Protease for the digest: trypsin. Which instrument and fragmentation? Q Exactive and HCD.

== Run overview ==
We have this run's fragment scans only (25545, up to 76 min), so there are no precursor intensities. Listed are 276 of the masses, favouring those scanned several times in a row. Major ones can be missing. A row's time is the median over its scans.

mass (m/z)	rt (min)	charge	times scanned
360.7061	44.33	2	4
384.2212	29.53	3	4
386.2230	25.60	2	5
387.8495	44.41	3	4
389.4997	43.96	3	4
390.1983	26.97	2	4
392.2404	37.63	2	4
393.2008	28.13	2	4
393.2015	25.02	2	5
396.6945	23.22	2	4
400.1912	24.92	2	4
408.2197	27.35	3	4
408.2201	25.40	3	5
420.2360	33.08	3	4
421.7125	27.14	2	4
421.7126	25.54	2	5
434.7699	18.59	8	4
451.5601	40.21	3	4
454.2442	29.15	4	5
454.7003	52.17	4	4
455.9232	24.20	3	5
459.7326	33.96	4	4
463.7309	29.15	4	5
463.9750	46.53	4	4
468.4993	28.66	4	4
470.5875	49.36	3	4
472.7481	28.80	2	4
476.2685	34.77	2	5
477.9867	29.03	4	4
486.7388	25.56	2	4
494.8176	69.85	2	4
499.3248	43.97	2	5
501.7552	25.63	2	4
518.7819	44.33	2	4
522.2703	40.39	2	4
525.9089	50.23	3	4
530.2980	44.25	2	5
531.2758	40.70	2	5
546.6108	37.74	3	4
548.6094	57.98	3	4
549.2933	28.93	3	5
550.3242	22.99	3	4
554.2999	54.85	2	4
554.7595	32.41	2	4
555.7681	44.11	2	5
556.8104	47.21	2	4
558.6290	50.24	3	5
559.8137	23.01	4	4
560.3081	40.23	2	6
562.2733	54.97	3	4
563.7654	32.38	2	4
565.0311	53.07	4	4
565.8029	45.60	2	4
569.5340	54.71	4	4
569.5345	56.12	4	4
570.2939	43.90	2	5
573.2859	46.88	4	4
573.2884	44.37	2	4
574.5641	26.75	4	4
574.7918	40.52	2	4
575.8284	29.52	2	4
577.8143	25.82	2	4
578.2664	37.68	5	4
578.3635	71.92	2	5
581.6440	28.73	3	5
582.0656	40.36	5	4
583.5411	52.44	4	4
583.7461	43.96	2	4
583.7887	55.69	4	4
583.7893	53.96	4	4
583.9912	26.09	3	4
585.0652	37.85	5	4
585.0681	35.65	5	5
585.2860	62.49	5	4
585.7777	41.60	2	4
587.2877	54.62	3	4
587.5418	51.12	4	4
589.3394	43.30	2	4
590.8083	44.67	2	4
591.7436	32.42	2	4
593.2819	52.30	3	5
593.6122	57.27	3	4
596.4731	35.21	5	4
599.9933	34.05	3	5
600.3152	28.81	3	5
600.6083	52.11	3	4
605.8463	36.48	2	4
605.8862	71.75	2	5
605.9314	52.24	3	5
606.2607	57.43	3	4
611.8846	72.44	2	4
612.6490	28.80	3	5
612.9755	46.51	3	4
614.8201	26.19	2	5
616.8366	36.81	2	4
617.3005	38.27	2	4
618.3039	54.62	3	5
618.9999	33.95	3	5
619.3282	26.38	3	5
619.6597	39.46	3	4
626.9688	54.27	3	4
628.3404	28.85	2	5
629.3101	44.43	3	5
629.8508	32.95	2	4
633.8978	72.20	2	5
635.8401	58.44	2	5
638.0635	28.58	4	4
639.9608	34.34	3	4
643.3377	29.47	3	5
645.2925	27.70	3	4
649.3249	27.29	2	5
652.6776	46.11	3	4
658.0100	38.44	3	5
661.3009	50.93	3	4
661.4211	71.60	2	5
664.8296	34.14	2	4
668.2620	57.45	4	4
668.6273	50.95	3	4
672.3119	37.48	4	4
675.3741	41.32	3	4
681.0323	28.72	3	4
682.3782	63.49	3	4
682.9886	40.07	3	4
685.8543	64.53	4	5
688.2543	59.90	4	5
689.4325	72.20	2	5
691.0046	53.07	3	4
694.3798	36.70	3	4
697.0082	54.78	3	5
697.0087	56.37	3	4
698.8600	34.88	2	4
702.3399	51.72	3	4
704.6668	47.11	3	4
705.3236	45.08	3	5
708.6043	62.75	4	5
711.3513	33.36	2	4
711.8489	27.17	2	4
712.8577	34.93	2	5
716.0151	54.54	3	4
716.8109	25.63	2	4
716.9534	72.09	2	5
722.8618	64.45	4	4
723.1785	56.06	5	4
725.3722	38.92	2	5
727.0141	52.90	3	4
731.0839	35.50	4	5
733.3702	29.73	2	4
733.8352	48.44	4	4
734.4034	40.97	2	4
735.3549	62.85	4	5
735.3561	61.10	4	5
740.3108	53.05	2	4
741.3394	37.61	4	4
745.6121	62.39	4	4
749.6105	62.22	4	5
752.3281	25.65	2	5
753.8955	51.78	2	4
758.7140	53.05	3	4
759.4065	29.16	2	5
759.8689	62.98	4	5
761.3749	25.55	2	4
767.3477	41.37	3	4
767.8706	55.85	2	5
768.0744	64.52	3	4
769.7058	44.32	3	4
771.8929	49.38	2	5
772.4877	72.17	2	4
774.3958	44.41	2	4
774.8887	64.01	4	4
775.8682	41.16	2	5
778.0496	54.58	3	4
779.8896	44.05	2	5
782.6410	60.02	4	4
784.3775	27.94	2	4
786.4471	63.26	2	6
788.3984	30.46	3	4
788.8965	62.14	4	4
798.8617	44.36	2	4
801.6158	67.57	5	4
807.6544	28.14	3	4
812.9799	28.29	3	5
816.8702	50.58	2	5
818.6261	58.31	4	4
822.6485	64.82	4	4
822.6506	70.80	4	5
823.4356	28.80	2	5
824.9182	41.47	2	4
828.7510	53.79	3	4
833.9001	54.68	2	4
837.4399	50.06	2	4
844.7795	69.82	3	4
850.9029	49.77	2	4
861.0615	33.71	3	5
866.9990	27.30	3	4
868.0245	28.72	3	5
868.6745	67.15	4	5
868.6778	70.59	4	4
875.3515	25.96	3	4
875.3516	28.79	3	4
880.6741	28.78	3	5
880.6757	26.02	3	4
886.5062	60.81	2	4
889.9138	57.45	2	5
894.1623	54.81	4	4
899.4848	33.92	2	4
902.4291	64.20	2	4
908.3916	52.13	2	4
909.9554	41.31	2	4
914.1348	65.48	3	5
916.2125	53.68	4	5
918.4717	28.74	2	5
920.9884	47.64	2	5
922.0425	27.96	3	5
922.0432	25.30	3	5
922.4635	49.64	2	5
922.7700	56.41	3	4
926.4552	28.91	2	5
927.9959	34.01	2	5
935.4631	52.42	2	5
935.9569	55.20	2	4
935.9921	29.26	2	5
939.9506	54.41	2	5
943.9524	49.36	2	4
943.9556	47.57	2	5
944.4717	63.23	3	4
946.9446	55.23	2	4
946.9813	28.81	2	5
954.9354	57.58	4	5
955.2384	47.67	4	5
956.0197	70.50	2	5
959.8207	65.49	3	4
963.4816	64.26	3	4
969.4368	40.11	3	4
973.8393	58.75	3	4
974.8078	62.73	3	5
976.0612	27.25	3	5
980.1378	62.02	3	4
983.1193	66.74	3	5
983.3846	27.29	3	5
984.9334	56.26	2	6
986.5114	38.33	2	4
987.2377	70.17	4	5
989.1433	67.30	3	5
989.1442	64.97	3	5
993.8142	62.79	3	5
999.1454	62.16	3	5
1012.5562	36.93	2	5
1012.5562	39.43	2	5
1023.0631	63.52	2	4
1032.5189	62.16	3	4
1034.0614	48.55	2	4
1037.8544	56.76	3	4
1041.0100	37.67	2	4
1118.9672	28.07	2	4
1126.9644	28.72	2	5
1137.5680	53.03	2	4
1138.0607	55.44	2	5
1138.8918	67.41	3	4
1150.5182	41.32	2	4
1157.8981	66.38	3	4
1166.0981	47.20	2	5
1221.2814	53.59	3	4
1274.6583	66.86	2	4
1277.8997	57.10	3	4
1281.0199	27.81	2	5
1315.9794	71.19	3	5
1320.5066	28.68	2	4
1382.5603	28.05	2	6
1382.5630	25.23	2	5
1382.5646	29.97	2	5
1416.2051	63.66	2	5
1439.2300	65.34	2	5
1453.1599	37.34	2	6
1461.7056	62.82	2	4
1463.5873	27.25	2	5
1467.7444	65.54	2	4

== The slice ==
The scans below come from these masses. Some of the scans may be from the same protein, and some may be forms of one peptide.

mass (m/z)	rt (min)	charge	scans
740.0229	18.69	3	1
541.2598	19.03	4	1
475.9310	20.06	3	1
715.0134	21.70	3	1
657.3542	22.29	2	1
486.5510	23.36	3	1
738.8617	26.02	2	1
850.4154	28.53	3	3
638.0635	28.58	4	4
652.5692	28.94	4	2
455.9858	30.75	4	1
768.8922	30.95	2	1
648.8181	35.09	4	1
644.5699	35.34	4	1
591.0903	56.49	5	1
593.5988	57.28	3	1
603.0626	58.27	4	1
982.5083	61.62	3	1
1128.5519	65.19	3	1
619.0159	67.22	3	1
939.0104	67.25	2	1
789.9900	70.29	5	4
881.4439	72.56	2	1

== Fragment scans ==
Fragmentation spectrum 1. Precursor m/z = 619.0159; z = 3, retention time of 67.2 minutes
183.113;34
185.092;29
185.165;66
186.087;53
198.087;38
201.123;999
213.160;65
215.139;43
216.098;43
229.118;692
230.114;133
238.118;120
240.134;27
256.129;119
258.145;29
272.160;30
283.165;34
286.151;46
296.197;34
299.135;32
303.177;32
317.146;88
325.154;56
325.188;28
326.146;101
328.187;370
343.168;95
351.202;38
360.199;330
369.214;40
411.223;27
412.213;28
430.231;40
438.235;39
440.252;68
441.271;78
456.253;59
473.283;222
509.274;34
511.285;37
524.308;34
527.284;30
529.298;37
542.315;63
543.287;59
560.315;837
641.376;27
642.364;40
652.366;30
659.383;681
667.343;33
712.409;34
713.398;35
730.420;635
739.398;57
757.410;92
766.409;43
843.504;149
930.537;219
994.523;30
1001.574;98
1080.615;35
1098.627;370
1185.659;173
Suggested sequence: DIVLTQSPASLAVSLGQR (near certain, 99%)
Fragment assignments: y2 303.177, y3 360.199, y4 473.283, y5 560.315, y6 659.383, y7 730.420, y8 843.504, y9 930.537, y10 1001.574, y11 1098.627, y12 1185.659, b2 229.118, b3 328.187, b4 441.271, b5 542.315, b7 757.410, y2-NH3 286.151, y3-NH3 343.168, y4-NH3 456.253, y5-NH3 543.287, y6-H2O 641.376, y7-H2O 712.409, y7-NH3 713.398, y11-H2O 1080.615, b5-H2O 524.308, b6-H2O 652.366, b7-H2O 739.398, b10-H2O 994.523, a2 201.123, int SP 185.092, int IV-CO 185.165, int GQ 186.087, int QS-H2O 198.087, int IV 213.160, int LT 215.139, int QS 216.098, int TQ 230.114, int SPA-H2O 238.118, int AVS-H2O 240.134, int SPA 256.129, int AVS 258.145, int ASL 272.160, int TQS-H2O 299.135, int TQS 317.146, int PASL 369.214, int LTQS 430.231, int PASLA 440.252

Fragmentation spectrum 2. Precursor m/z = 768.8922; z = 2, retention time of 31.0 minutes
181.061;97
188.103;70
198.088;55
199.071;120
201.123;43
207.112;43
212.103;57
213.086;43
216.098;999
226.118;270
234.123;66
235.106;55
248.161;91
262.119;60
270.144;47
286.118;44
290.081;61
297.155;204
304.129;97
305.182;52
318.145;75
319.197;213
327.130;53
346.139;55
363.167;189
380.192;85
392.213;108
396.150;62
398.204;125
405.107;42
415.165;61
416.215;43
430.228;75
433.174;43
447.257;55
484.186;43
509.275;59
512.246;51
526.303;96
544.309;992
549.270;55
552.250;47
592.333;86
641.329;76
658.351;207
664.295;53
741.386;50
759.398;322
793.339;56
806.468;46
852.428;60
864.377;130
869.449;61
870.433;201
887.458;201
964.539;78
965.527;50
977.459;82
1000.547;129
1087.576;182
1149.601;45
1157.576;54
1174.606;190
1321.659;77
Suggested sequence: none found

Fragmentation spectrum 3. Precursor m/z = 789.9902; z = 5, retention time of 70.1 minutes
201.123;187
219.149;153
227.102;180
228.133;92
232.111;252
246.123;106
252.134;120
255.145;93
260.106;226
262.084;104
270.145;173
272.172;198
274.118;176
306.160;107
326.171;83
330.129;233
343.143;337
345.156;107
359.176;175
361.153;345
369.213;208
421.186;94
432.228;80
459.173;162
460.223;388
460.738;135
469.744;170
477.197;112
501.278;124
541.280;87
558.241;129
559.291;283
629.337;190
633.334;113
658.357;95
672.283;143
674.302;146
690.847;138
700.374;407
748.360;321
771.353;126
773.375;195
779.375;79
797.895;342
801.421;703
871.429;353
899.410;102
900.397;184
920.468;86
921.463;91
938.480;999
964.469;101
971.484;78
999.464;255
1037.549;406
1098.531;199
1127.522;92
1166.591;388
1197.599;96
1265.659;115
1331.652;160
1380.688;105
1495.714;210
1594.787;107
Suggested sequence: VTC[+57.0215]VVVDISKDDPEVQFSWFVDDVEVHTAQTQPR (near certain, 99%)
Fragment assignments: y2 272.172, y4 501.278, y5 629.337, y6 700.374, y7 801.421, y8 938.480, y8²⁺ 469.744, y9 1037.549, y10 1166.591, y11 1265.659, y11²⁺ 633.334, y12 1380.688, y12²⁺ 690.847, y13 1495.714, y13²⁺ 748.360, y14 1594.787, y14²⁺ 797.895, y15²⁺ 871.429, y16²⁺ 964.469, b2 201.123, b3 361.153, b4 460.223, b5 559.291, b6 658.357, b12 1331.652, b14²⁺ 779.375, y2-NH3 255.145, y8-H2O 920.468, y8-H2O²⁺ 460.738, y17-NH3²⁺ 999.464, b3-H2O 343.143, b5-H2O 541.280, a4 432.228, int PE 227.102, int VQ 228.133, int C[+57.0215]V-CO 232.111, int SW-CO 246.123, int C[+57.0215]V 260.106, int TC[+57.0215] 262.084, int SW 274.118, int PEV 326.171, int VDD 330.129, int C[+57.0215]VV 359.176, int FSW 421.186, int DDVE 459.173, int FVDD 477.197

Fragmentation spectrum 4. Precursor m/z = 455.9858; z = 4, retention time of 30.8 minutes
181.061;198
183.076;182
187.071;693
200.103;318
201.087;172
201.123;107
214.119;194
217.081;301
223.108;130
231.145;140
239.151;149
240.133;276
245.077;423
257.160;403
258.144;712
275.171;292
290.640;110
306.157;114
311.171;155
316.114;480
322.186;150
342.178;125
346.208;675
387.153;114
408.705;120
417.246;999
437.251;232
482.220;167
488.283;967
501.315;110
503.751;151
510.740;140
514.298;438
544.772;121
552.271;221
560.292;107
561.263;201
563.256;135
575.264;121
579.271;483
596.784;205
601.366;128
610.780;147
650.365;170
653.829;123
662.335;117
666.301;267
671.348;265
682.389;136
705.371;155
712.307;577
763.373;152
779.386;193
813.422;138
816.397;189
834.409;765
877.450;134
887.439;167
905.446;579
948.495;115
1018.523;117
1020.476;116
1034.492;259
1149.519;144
Suggested sequence: ADEAYRKADEALAAAQK (near certain, 99%)
Fragment assignments: y2 275.171, y3 346.208, y4 417.246, y5 488.283, y6 601.366, b2 187.071, b3 316.114, b4 387.153, b7 834.409, b8 905.446, b9 1020.476, b9²⁺ 510.740, b10 1149.519, b10²⁺ 575.264, b11²⁺ 610.780, y2-H2O 257.160, y2-NH3 258.144, b7-H2O 816.397, b7-H2O²⁺ 408.705, b8-H2O 887.439, a8 877.450, int EA-H2O 183.076, int AQ 200.103, int EA 201.087, int AAA 214.119, int DE-CO 217.081, int DE 245.077, int AAAQ 342.178
Probably co-isolated: NM[+15.9949]SVHLSPC[+57.0215]FR, charge 3, m/z 455.21; its peaks: y2 322.186, y3 482.220, y4 579.271, y5 666.301, y6 779.386

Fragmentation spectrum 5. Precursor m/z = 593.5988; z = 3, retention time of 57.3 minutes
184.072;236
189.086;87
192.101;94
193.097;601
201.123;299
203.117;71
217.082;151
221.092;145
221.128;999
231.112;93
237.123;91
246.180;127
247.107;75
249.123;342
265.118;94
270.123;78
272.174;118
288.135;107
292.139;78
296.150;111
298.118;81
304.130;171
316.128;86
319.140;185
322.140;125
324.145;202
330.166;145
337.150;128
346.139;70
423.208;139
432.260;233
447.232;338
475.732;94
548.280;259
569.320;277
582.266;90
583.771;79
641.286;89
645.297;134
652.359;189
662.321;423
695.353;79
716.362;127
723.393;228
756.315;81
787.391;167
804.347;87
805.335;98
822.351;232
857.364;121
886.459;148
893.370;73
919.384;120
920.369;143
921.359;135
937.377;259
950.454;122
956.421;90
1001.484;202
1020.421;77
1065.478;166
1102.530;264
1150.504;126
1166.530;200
Suggested sequence: GSGYTFTDYAM[+15.9949]HWVK (near certain, 99%)
Fragment assignments: y2 246.180, y3 432.260, y4 569.320, y5 716.362, y6 787.391, y7 950.454, y7²⁺ 475.732, y8 1065.478, y9 1166.530, y9²⁺ 583.771, y5-CH4SO 652.359, y6-CH4SO 723.393, y7-CH4SO 886.459, y8-CH4SO 1001.484, y9-CH4SO 1102.530, b3-H2O 184.072

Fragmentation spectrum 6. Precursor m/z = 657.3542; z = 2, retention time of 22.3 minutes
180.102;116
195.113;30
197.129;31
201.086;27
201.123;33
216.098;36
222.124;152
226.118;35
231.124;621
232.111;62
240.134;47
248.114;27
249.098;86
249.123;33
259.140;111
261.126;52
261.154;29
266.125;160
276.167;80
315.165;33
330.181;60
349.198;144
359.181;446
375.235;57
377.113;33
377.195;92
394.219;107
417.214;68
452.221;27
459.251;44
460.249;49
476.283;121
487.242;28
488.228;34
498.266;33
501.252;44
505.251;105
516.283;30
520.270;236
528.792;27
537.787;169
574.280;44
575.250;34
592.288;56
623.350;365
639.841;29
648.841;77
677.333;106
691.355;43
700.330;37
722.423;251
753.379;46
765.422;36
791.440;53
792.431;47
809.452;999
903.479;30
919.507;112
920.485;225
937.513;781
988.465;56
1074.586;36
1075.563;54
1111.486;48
Suggested sequence: [-17.0265]-QKHQSVFTVTR (near certain, 99%)
Fragment assignments: y2 276.167, y3 375.235, y4 476.283, y5 623.350, y6 722.423, y7 809.452, y8 937.513, y9 1074.586, y9²⁺ 537.787, b2 240.134, b3 377.195, b4 505.251, b5 592.288, b6 691.355, y2-NH3 259.140, y4-NH3 459.251, y7-H2O 791.440, y7-NH3 792.431, y8-H2O 919.507, y8-NH3 920.485, y8-H2O²⁺ 460.249, y9-H2O²⁺ 528.792, b2-H2O 222.124, b3-H2O 359.181, b4-H2O 487.242, b4-NH3 488.228, b5-H2O 574.280, b5-NH3 575.250, a3 349.198, p-NH3²⁺ 648.841, int TV 201.123, int QS 216.098, int FT 249.123, int HQ 266.125, int QSV 315.165, int KHQ 394.219

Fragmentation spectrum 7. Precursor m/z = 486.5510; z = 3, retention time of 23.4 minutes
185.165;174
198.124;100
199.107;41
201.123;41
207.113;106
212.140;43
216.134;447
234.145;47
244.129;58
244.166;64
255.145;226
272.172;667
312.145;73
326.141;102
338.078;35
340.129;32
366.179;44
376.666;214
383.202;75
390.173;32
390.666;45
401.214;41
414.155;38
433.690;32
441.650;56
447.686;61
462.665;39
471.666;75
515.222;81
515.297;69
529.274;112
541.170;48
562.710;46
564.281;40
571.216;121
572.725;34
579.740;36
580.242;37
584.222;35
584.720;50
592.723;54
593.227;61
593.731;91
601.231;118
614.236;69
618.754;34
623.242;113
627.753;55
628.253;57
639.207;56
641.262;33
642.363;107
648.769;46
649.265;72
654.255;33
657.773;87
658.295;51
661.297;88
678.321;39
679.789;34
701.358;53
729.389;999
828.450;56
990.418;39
Suggested sequence: VITNANENYEPR with a calcium ion in place of two protons (+37.947 Da); the site is not settled (very likely, 90%)
Fragment assignments: y2 272.172, y3 401.214, y4 564.281, y5 678.321, y9²⁺ 572.725, y10²⁺ 623.242, y11²⁺ 679.789, y2-NH3 255.145, y3-H2O 383.202, y5-NH3 661.297, y6-H2O²⁺ 414.155, y7-NH3²⁺ 471.666, y10-H2O²⁺ 614.236, a2 185.165

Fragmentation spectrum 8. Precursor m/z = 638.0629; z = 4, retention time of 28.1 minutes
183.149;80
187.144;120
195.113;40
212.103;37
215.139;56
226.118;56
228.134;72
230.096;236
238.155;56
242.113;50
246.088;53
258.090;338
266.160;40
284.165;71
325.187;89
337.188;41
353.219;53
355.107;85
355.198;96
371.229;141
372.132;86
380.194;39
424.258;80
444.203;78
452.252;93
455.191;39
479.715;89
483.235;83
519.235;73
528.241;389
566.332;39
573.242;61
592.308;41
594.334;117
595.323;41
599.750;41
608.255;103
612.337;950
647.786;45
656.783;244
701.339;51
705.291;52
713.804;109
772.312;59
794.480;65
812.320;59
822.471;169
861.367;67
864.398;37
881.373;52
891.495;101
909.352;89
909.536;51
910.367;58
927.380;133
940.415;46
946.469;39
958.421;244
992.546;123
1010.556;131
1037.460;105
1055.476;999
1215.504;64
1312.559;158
Suggested sequence: KLEPSGPISTINPC[+57.0215]PPC[+57.0215]KEC[+57.0215]HK (near certain, 99%)
Fragment assignments: y3 444.203, y4 573.242, y5 701.339, y6 861.367, y7 958.421, y7²⁺ 479.715, y8 1055.476, y8²⁺ 528.241, y9 1215.504, y9²⁺ 608.255, y10 1312.559, y10²⁺ 656.783, y11²⁺ 713.804, b3 371.229, b6 612.337, b7²⁺ 355.198, b8 822.471, b10 1010.556, y2-H2O 266.160, y7-H2O 940.415, y8-H2O 1037.460, y8-H2O²⁺ 519.235, y9-NH3²⁺ 599.750, y11-NH3²⁺ 705.291, b3-H2O 353.219, b9-H2O 891.495, b10-H2O 992.546, a8 794.480, int TI-CO 187.144, int PP 195.113, int NP 212.103, int TI 215.139, int IN 228.134, int PC[+57.0215]-CO 230.096, int PSG 242.113, int PC[+57.0215] 258.090, int INP 325.187, int NPC[+57.0215] 372.132, int PSGPI 452.252, int PPC[+57.0215]K 483.235, int PPC[+57.0215]KEC[+57.0215] 772.312, int PC[+57.0215]KEC[+57.0215]H 812.320

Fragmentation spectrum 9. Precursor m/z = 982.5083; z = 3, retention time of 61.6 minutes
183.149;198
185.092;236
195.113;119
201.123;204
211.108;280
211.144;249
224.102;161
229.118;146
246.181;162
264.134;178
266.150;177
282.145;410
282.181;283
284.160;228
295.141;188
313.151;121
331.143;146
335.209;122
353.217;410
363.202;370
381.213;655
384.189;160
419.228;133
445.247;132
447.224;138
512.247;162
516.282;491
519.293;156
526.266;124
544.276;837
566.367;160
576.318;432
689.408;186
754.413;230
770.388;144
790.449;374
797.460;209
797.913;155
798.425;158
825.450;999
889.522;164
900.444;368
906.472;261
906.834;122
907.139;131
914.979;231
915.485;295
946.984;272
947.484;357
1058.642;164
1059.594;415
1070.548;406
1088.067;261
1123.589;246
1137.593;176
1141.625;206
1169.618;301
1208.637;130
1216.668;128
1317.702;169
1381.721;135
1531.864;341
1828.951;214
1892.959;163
Suggested sequence: KT[-18.0106]TPPSVYPLAPGC[+57.0215]GDTTGSSVTLGC[+57.0215]LVK (long shot, 20%); alternatively KTTPPSVYPLAPGC[+57.0215]GD[-18.0106]TTGSSVTLGC[+57.0215]LVK (long shot, 5%)
The doubt is over which residue is modified.
Fragment assignments (first sequence): y2 246.181, y4 519.293, y5 576.318, y6 689.408, y7 790.449, y8 889.522, b2-NH3 195.113, b12-H2O 1216.668

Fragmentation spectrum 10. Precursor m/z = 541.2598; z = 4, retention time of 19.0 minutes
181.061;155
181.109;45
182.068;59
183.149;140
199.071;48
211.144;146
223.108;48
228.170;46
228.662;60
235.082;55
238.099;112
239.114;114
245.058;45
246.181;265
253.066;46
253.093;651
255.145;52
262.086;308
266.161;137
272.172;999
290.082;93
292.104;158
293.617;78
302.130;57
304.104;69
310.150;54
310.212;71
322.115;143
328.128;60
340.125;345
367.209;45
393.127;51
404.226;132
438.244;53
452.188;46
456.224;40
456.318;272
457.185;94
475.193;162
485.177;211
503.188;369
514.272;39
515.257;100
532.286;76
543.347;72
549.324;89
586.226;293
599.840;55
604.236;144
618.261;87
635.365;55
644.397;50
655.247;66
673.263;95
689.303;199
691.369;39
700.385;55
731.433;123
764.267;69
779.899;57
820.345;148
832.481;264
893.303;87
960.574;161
Suggested sequence: HN[+0.9840]SYTC[+57.0215]EATHKTSTSPIVK (near certain, 98%)
Fragment assignments: y2 246.181, y4 456.318, y4²⁺ 228.662, y5 543.347, y6 644.397, y7 731.433, y8 832.481, y9 960.574, y10²⁺ 549.324, y11²⁺ 599.840, y12²⁺ 635.365, y14²⁺ 779.899, b2 253.093, b3 340.125, b4 503.188, b5 604.236, b6 764.267, b7 893.303, y2-H2O 228.170, y13-NH3²⁺ 691.369, b2-H2O 235.082, b3-H2O 322.115, b4-H2O 485.177, b5-H2O 586.226, b5-H2O²⁺ 293.617, a4 475.193, int PI-CO 183.149, int PI 211.144, int TH 239.114, int TC[+57.0215] 262.086, int HK 266.161, int C[+57.0215]E 290.082, int ATH 310.150, int PIV 310.212, int THK 367.209, int ATHK 438.244

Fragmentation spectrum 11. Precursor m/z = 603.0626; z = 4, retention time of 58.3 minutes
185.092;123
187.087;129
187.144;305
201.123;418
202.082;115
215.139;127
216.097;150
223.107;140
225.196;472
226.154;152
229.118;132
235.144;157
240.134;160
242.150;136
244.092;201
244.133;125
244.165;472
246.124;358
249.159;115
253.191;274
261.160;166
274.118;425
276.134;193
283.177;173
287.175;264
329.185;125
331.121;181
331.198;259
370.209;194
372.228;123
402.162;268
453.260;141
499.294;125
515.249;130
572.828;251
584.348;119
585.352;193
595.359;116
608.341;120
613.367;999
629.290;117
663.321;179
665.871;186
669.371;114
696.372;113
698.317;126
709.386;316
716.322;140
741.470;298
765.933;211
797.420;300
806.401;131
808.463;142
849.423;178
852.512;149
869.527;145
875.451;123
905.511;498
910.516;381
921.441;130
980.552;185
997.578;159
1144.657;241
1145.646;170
Suggested sequence: ASQDINSYLSWFQQKPGKSPK (near certain, 99%)
Fragment assignments: y2 244.165, y3 331.198, y6 613.367, y7 741.470, y8 869.527, y9 997.578, y9²⁺ 499.294, y10 1144.657, y10²⁺ 572.828, y11²⁺ 665.871, y12²⁺ 709.386, y13²⁺ 765.933, b4 402.162, b5 515.249, b6 629.290, b7 716.322, y2-H2O 226.154, y6-H2O 595.359, y9-NH3 980.552, b7-H2O 698.317, int KPG 283.177, int PGKS 370.209

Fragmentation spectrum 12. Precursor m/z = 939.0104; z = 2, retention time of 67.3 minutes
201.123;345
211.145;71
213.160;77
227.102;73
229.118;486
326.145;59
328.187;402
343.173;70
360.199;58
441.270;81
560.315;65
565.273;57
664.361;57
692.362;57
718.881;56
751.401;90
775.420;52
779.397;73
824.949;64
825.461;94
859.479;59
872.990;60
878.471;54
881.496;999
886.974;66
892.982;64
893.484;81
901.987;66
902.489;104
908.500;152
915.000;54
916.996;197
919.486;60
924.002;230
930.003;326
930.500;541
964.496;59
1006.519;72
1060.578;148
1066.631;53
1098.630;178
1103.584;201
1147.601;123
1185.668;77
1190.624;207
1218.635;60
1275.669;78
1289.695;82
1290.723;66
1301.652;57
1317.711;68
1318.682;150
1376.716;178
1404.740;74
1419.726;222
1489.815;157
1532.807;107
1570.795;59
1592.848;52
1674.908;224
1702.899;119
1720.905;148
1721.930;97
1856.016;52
Suggested sequence: unassigned

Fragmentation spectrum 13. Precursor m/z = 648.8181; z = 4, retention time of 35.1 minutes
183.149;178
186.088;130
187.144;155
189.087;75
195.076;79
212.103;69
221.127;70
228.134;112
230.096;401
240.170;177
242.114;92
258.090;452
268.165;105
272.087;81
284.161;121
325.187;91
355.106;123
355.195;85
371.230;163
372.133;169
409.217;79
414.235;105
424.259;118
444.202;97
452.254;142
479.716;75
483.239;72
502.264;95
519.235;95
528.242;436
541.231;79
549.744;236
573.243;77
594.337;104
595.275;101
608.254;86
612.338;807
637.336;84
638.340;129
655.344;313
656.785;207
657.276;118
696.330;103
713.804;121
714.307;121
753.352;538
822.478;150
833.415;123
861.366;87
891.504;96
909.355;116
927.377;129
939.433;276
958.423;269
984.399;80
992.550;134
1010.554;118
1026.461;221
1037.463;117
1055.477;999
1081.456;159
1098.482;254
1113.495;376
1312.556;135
Suggested sequence: no reliable match

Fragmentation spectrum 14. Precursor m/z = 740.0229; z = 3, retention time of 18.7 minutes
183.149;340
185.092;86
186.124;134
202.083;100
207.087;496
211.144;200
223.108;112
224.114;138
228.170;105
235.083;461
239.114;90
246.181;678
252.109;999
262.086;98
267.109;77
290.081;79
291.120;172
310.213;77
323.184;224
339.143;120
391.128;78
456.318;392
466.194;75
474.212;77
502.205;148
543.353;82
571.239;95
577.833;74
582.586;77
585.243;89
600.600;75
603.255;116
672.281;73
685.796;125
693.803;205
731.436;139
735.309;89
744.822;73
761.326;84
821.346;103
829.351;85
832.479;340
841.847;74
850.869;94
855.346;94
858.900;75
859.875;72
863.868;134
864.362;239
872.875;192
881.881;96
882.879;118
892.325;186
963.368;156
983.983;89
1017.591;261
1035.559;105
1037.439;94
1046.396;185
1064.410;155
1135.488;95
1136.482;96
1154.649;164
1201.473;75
Relative to scan 10, this peptide measures about 56.04 Da heavier. The peaks in common include that scan's y2, y4, y5, y7 and y8.
Suggested sequence: HNSYTC[+57.0215]EATHK[+57.0215]TSTSPIVK (very likely, 90%)
Fragment assignments: y2 246.181, y4 456.318, y5 543.353, y7 731.436, y8 832.479, y9 1017.591, y10 1154.649, y10²⁺ 577.833, y17²⁺ 983.983, b2 252.109, b3 339.143, b4 502.205, b5 603.255, b7 892.325, b8 963.368, b9 1064.410, b10 1201.473, b11²⁺ 693.803, b15²⁺ 881.881, y2-H2O 228.170, b2-NH3 235.083, b5-H2O 585.243, b9-H2O 1046.396, b12-H2O²⁺ 735.309, b14-H2O²⁺ 829.351, b15-H2O²⁺ 872.875, a2 224.114, a4 474.212, int PI-CO 183.149, int SP 185.092, int NS 202.083, int PI 211.144, int TH 239.114, int TC[+57.0215] 262.086, int C[+57.0215]E 290.081, int PIV 310.213, int HK[+57.0215] 323.184, int TC[+57.0215]E 391.128, int NSYT 466.194

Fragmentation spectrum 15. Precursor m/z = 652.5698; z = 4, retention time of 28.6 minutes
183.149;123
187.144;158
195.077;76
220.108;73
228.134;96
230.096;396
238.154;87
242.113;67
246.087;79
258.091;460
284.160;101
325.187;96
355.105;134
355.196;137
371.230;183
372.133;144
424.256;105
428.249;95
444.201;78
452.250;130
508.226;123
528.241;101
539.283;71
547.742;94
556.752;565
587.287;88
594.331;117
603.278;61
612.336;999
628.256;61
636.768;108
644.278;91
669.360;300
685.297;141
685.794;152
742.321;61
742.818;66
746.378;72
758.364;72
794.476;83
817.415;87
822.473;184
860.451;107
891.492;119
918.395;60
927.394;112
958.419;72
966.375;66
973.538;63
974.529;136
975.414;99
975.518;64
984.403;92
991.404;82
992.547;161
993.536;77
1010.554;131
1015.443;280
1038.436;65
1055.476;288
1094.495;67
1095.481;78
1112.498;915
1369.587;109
Suggested sequence: unassigned

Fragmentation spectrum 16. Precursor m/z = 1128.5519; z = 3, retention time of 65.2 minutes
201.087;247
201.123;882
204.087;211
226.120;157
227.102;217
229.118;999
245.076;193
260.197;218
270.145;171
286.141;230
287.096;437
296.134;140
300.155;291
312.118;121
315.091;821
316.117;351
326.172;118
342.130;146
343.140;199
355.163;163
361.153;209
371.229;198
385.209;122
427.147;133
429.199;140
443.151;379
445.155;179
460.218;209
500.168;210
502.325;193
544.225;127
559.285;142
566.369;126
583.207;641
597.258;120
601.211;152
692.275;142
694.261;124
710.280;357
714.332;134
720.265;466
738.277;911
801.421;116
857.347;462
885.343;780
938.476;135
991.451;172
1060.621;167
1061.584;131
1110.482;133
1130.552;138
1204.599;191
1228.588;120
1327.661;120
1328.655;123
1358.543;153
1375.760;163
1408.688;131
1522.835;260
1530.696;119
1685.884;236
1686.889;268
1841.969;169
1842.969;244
Suggested sequence: VEAEDLGVYYC[+57.0215]FQASHVPWT[-18.0106]FGGGTKLEIK (long shot, 15%); alternatively VEAEDLGVYYC[+57.0215]FQASHVPWTFGGGT[-18.0106]KLEIK (long shot, 15%); alternatively VEAEDLGVYYC[+57.0215]FQAS[-18.0106]HVPWTFGGGTKLEIK (long shot, 10%)
The doubt is over which residue is modified.
Fragment assignments (first sequence): y2 260.197, y4 502.325, y21²⁺ 1204.599, b2 229.118, b3 300.155, b4 429.199, b5 544.225, b7 714.332, y3-H2O 371.229, a2 201.123, int DLG 286.141, int ASH 296.134, int AED 316.117, int DLGV 385.209, int EAED 445.155

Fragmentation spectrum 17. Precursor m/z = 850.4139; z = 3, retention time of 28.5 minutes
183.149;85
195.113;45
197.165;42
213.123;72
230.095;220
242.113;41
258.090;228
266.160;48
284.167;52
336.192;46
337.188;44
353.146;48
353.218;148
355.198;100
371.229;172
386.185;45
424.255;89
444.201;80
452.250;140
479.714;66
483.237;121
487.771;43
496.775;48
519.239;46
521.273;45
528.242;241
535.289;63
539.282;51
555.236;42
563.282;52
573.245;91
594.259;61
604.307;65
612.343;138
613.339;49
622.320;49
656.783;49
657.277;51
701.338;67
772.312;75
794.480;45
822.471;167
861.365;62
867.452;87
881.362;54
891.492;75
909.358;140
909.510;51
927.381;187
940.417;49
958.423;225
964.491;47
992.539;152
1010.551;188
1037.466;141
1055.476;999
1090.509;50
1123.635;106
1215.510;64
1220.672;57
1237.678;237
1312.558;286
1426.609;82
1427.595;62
The same neutral mass as scan 8, at another charge and at about the same time. Recurring here: scan 8's y6, y7, y7²⁺, y8, y8²⁺, y9, y10 and y10²⁺.
Suggested sequence: KLEPSGPISTINPC[+57.0215]PPC[+57.0215]KEC[+57.0215]HK (near certain, 99%)
Fragment assignments: y3 444.201, y4 573.245, y5 701.338, y6 861.365, y7 958.423, y7²⁺ 479.714, y8 1055.476, y8²⁺ 528.242, y9 1215.510, y10 1312.558, y10²⁺ 656.783, y11 1426.609, b3 371.229, b7²⁺ 355.198, b8 822.471, b9 909.510, b10 1010.551, b11 1123.635, b12 1237.678, y2-H2O 266.160, y4-H2O 555.236, y7-H2O 940.417, y8-H2O 1037.466, y8-H2O²⁺ 519.239, b3-H2O 353.218, b9-H2O 891.492, b10-H2O 992.539, b10-H2O²⁺ 496.775, a8 794.480, int PP 195.113, int PC[+57.0215]-CO 230.095, int PSG 242.113, int PC[+57.0215] 258.090, int PC[+57.0215]K 386.185, int PSGPI 452.250, int PPC[+57.0215]K 483.237, int PSGPIS 539.282, int PPC[+57.0215]KEC[+57.0215] 772.312

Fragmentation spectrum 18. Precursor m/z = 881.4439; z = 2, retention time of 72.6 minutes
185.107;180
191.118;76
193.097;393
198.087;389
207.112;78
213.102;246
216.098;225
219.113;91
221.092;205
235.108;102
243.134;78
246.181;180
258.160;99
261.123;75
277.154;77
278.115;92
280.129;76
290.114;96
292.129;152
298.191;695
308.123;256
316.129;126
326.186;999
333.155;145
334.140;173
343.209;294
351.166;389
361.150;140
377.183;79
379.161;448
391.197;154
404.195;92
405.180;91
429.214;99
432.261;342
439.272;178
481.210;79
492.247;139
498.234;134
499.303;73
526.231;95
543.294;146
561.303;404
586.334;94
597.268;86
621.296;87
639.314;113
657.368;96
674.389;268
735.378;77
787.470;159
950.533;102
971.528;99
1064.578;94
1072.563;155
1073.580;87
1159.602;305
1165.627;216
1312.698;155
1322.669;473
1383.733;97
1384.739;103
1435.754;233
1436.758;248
Suggested sequence: ASGYAFTNYLIEWVK (near certain, 99%)
Fragment assignments: y2 246.181, y3 432.261, y4 561.303, y5 674.389, y6 787.470, y7 950.533, y8 1064.578, y9 1165.627, y10 1312.698, y11 1383.733, b3 216.098, b4 379.161, b6 597.268, y4-H2O 543.294, b3-H2O 198.087, b4-H2O 361.150, a4 351.166, int SGY-H2O 290.114, int GYA 292.129, int SGY 308.123, int NYL 391.197, int IEW 429.214, int TNYL 492.247, int FTNY 526.231, y11 M+1 1384.739

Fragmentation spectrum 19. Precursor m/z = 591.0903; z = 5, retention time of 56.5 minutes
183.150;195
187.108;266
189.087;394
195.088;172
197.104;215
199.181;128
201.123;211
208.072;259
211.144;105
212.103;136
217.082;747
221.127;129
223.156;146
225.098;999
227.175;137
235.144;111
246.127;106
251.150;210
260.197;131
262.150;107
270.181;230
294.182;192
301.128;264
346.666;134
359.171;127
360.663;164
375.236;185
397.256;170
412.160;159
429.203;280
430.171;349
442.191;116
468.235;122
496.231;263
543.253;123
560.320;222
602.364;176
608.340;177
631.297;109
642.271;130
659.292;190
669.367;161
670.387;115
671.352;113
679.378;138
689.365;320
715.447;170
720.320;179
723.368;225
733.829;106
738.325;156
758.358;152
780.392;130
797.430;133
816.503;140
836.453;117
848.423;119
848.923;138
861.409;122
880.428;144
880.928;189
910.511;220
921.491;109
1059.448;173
Suggested sequence: SHPNFHYVEGDISIHTEWIEYHIK (very likely, 90%)
Fragment assignments: y2 260.197, y3 397.256, y4 560.320, y5 689.365, b2 225.098, b6 720.320, b6²⁺ 360.663, b7²⁺ 442.191, b11²⁺ 642.271, y5-H2O 671.352, a2 197.104, int PNF 359.171, int EYH-H2O 412.160, int EYH 430.171, int HPNF 496.231, int IEYH 543.253, int PNFHY 659.292, int PNFHYV 758.358

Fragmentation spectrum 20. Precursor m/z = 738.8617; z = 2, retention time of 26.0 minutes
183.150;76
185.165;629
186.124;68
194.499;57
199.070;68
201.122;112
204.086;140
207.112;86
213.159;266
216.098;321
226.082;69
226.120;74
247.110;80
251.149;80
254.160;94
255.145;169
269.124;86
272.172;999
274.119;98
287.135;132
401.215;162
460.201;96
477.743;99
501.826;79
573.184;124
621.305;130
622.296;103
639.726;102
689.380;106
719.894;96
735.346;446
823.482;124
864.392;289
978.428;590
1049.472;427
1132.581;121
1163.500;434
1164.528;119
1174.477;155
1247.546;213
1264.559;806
Suggested sequence: VITNANENYE[+57.0215]PR (toss-up, 50%)
Fragment assignments: y2 272.172, y4 621.305, y5 735.346, y6 864.392, y7 978.428, y8 1049.472, y9 1163.500, y10 1264.559, b2 213.159, y2-H2O 254.160, y2-NH3 255.145, y10-NH3 1247.546, a2 185.165, int TN 216.098, int TNA-H2O 269.124, int TNA 287.135

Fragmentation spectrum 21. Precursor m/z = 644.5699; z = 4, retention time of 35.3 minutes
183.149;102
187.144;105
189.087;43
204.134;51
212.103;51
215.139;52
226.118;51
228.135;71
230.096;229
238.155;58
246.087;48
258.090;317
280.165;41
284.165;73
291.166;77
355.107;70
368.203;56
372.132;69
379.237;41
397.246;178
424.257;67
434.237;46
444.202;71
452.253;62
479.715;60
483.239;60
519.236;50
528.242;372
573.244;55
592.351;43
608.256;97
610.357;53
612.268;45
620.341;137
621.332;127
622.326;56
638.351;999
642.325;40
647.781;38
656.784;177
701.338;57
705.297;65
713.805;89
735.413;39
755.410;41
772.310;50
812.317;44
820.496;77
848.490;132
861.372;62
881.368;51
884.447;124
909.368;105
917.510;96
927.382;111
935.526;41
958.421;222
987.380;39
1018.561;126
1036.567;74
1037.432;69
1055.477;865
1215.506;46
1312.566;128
Relative to scan 8, the neutral mass is about 26.03 Da heavier. Recurring here: that scan's y7²⁺, y8, y8²⁺, y9, y9²⁺, y10, y10²⁺ and y11²⁺. Moved by the same mass, divided by the ion's charge: scan 8's b3 to 397.246, b6 to 638.351, b7²⁺ to 368.203, b8 to 848.490, b10 to 1036.567.
Suggested sequence: [+26.0157]-KLEPSGPISTINPC[+57.0215]PPC[+57.0215]KEC[+57.0215]HK (very likely, 85%)
Fragment assignments: y3 444.202, y4 573.244, y5 701.338, y6 861.372, y7 958.421, y7²⁺ 479.715, y8 1055.477, y8²⁺ 528.242, y9 1215.506, y9²⁺ 608.256, y10 1312.566, y10²⁺ 656.784, y11²⁺ 713.805, b3 397.246, b5²⁺ 291.166, b6 638.351, b7²⁺ 368.203, b8 848.490, b9 935.526, b10 1036.567, y8-H2O²⁺ 519.236, y10-H2O²⁺ 647.781, y11-NH3²⁺ 705.297, b3-H2O 379.237, b6-H2O 620.341, b9-H2O 917.510, b10-H2O 1018.561, a6 610.357, a8 820.496, int TI-CO 187.144, int ST 189.087, int NP 212.103, int TI 215.139, int IN 228.135, int PC[+57.0215]-CO 230.096, int PC[+57.0215] 258.090, int NPC[+57.0215] 372.132, int PSGPI 452.253, int PPC[+57.0215]K 483.239, int PPC[+57.0215]KEC[+57.0215] 772.310, int PC[+57.0215]KEC[+57.0215]H 812.317

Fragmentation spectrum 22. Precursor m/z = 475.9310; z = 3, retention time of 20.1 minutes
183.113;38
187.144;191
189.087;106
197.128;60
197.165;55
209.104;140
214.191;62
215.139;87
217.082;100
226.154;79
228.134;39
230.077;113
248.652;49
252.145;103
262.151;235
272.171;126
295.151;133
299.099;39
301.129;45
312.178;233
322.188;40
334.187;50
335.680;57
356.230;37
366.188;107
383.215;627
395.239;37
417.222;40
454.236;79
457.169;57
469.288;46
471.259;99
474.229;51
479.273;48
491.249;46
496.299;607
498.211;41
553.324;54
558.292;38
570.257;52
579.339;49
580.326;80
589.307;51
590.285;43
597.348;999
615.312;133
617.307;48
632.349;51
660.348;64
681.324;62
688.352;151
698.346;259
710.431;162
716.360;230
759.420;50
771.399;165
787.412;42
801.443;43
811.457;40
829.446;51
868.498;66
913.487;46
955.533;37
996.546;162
Suggested sequence: KINDSGTITLAHR (near certain, 99%)
Fragment assignments: y2 312.178, y3 383.215, y4 496.299, y4²⁺ 248.652, y5 597.348, y6 710.431, y8 868.498, y9 955.533, b3 356.230, b4 471.259, b5 558.292, b6 615.312, b7 716.360, b8 829.446, y2-NH3 295.151, y3-NH3 366.188, y4-NH3 479.273, y5-H2O 579.339, y5-NH3 580.326, b4-NH3 454.236, b7-H2O 698.346, a2 214.191, a8 801.443, int TI-CO 187.144, int TI-H2O 197.128, int AH 209.104, int TI 215.139, int IN 228.134, int ND 230.077, int LAH 322.188

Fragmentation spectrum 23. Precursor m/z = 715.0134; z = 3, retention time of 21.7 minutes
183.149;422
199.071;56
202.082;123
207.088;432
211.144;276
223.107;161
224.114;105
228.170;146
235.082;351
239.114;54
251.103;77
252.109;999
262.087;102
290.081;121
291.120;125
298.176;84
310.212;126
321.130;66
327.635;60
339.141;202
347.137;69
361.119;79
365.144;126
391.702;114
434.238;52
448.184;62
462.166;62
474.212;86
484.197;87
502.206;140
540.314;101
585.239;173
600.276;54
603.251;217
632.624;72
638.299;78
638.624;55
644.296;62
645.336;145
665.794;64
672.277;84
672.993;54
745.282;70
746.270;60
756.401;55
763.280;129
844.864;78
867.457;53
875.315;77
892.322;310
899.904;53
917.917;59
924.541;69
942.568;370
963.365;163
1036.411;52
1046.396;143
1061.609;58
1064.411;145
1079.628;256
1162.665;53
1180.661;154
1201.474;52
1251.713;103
Suggested sequence: HNSYTC[+57.0215]EATHKTST[-18.0106]SPIVK (long shot, 20%); alternatively HNSYTC[+57.0215]EATHKT[-18.0106]STSPIVK (long shot, 20%); alternatively HNSYTC[+57.0215]EATHKTSTS[-18.0106]PIVK (long shot, 15%); alternatively HNSYTC[+57.0215]EATHKTS[-18.0106]TSPIVK (long shot, 15%)
The doubt is over which residue is modified.
Fragment assignments (first sequence): y9 942.568, y10 1079.628, y10²⁺ 540.314, y11 1180.661, y12 1251.713, b2 252.109, b3 339.141, b4 502.206, b5 603.251, b6 763.280, b7 892.322, b8 963.365, b9 1064.411, b10 1201.474, y2-H2O 228.170, y9-H2O 924.541, y10-H2O 1061.609, y11-H2O 1162.665, b2-NH3 235.082, b3-H2O 321.130, b4-H2O 484.197, b5-H2O 585.239, b6-H2O 745.282, b6-NH3 746.270, b7-NH3 875.315, b9-H2O 1046.396, a2 224.114, a4 474.212, a9 1036.411, int PI-CO 183.149, int NS 202.082, int PI 211.144, int SY-CO 223.107, int TH 239.114, int SY 251.103, int TC[+57.0215] 262.087, int C[+57.0215]E 290.081, int SPI 298.176, int PIV 310.212, int NSY-H2O 347.137, int C[+57.0215]EA 361.119, int NSY 365.144, int TC[+57.0215]EA 462.166

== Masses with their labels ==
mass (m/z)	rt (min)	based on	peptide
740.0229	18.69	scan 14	HNSYTC[+57.0215]EATHK[+57.0215]TSTSPIVK
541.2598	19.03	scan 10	HN[+0.9840]SYTC[+57.0215]EATHKTSTSPIVK
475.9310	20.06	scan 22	KINDSGTITLAHR
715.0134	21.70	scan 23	HNSYTC[+57.0215]EATHKTST[-18.0106]SPIVK (only a guess)
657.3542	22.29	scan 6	[-17.0265]-QKHQSVFTVTR
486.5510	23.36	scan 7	VITNANENYEPR with a calcium ion in place of two protons (+37.947 Da) (unlocalised)
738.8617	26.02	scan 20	VITNANENYE[+57.0215]PR (only a guess)
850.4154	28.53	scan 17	KLEPSGPISTINPC[+57.0215]PPC[+57.0215]KEC[+57.0215]HK
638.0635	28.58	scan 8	KLEPSGPISTINPC[+57.0215]PPC[+57.0215]KEC[+57.0215]HK
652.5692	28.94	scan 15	no label
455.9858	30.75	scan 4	ADEAYRKADEALAAAQK
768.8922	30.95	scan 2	no label
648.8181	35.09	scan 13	no label
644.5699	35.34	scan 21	[+26.0157]-KLEPSGPISTINPC[+57.0215]PPC[+57.0215]KEC[+57.0215]HK
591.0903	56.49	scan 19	SHPNFHYVEGDISIHTEWIEYHIK
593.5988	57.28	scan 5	GSGYTFTDYAM[+15.9949]HWVK
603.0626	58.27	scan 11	ASQDINSYLSWFQQKPGKSPK
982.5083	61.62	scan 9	KT[-18.0106]TPPSVYPLAPGC[+57.0215]GDTTGSSVTLGC[+57.0215]LVK (only a guess)
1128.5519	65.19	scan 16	VEAEDLGVYYC[+57.0215]FQASHVPWT[-18.0106]FGGGTKLEIK (only a guess)
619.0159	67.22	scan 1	DIVLTQSPASLAVSLGQR
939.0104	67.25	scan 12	no label
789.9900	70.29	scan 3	VTC[+57.0215]VVVDISKDDPEVQFSWFVDDVEVHTAQTQPR
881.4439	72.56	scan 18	ASGYAFTNYLIEWVK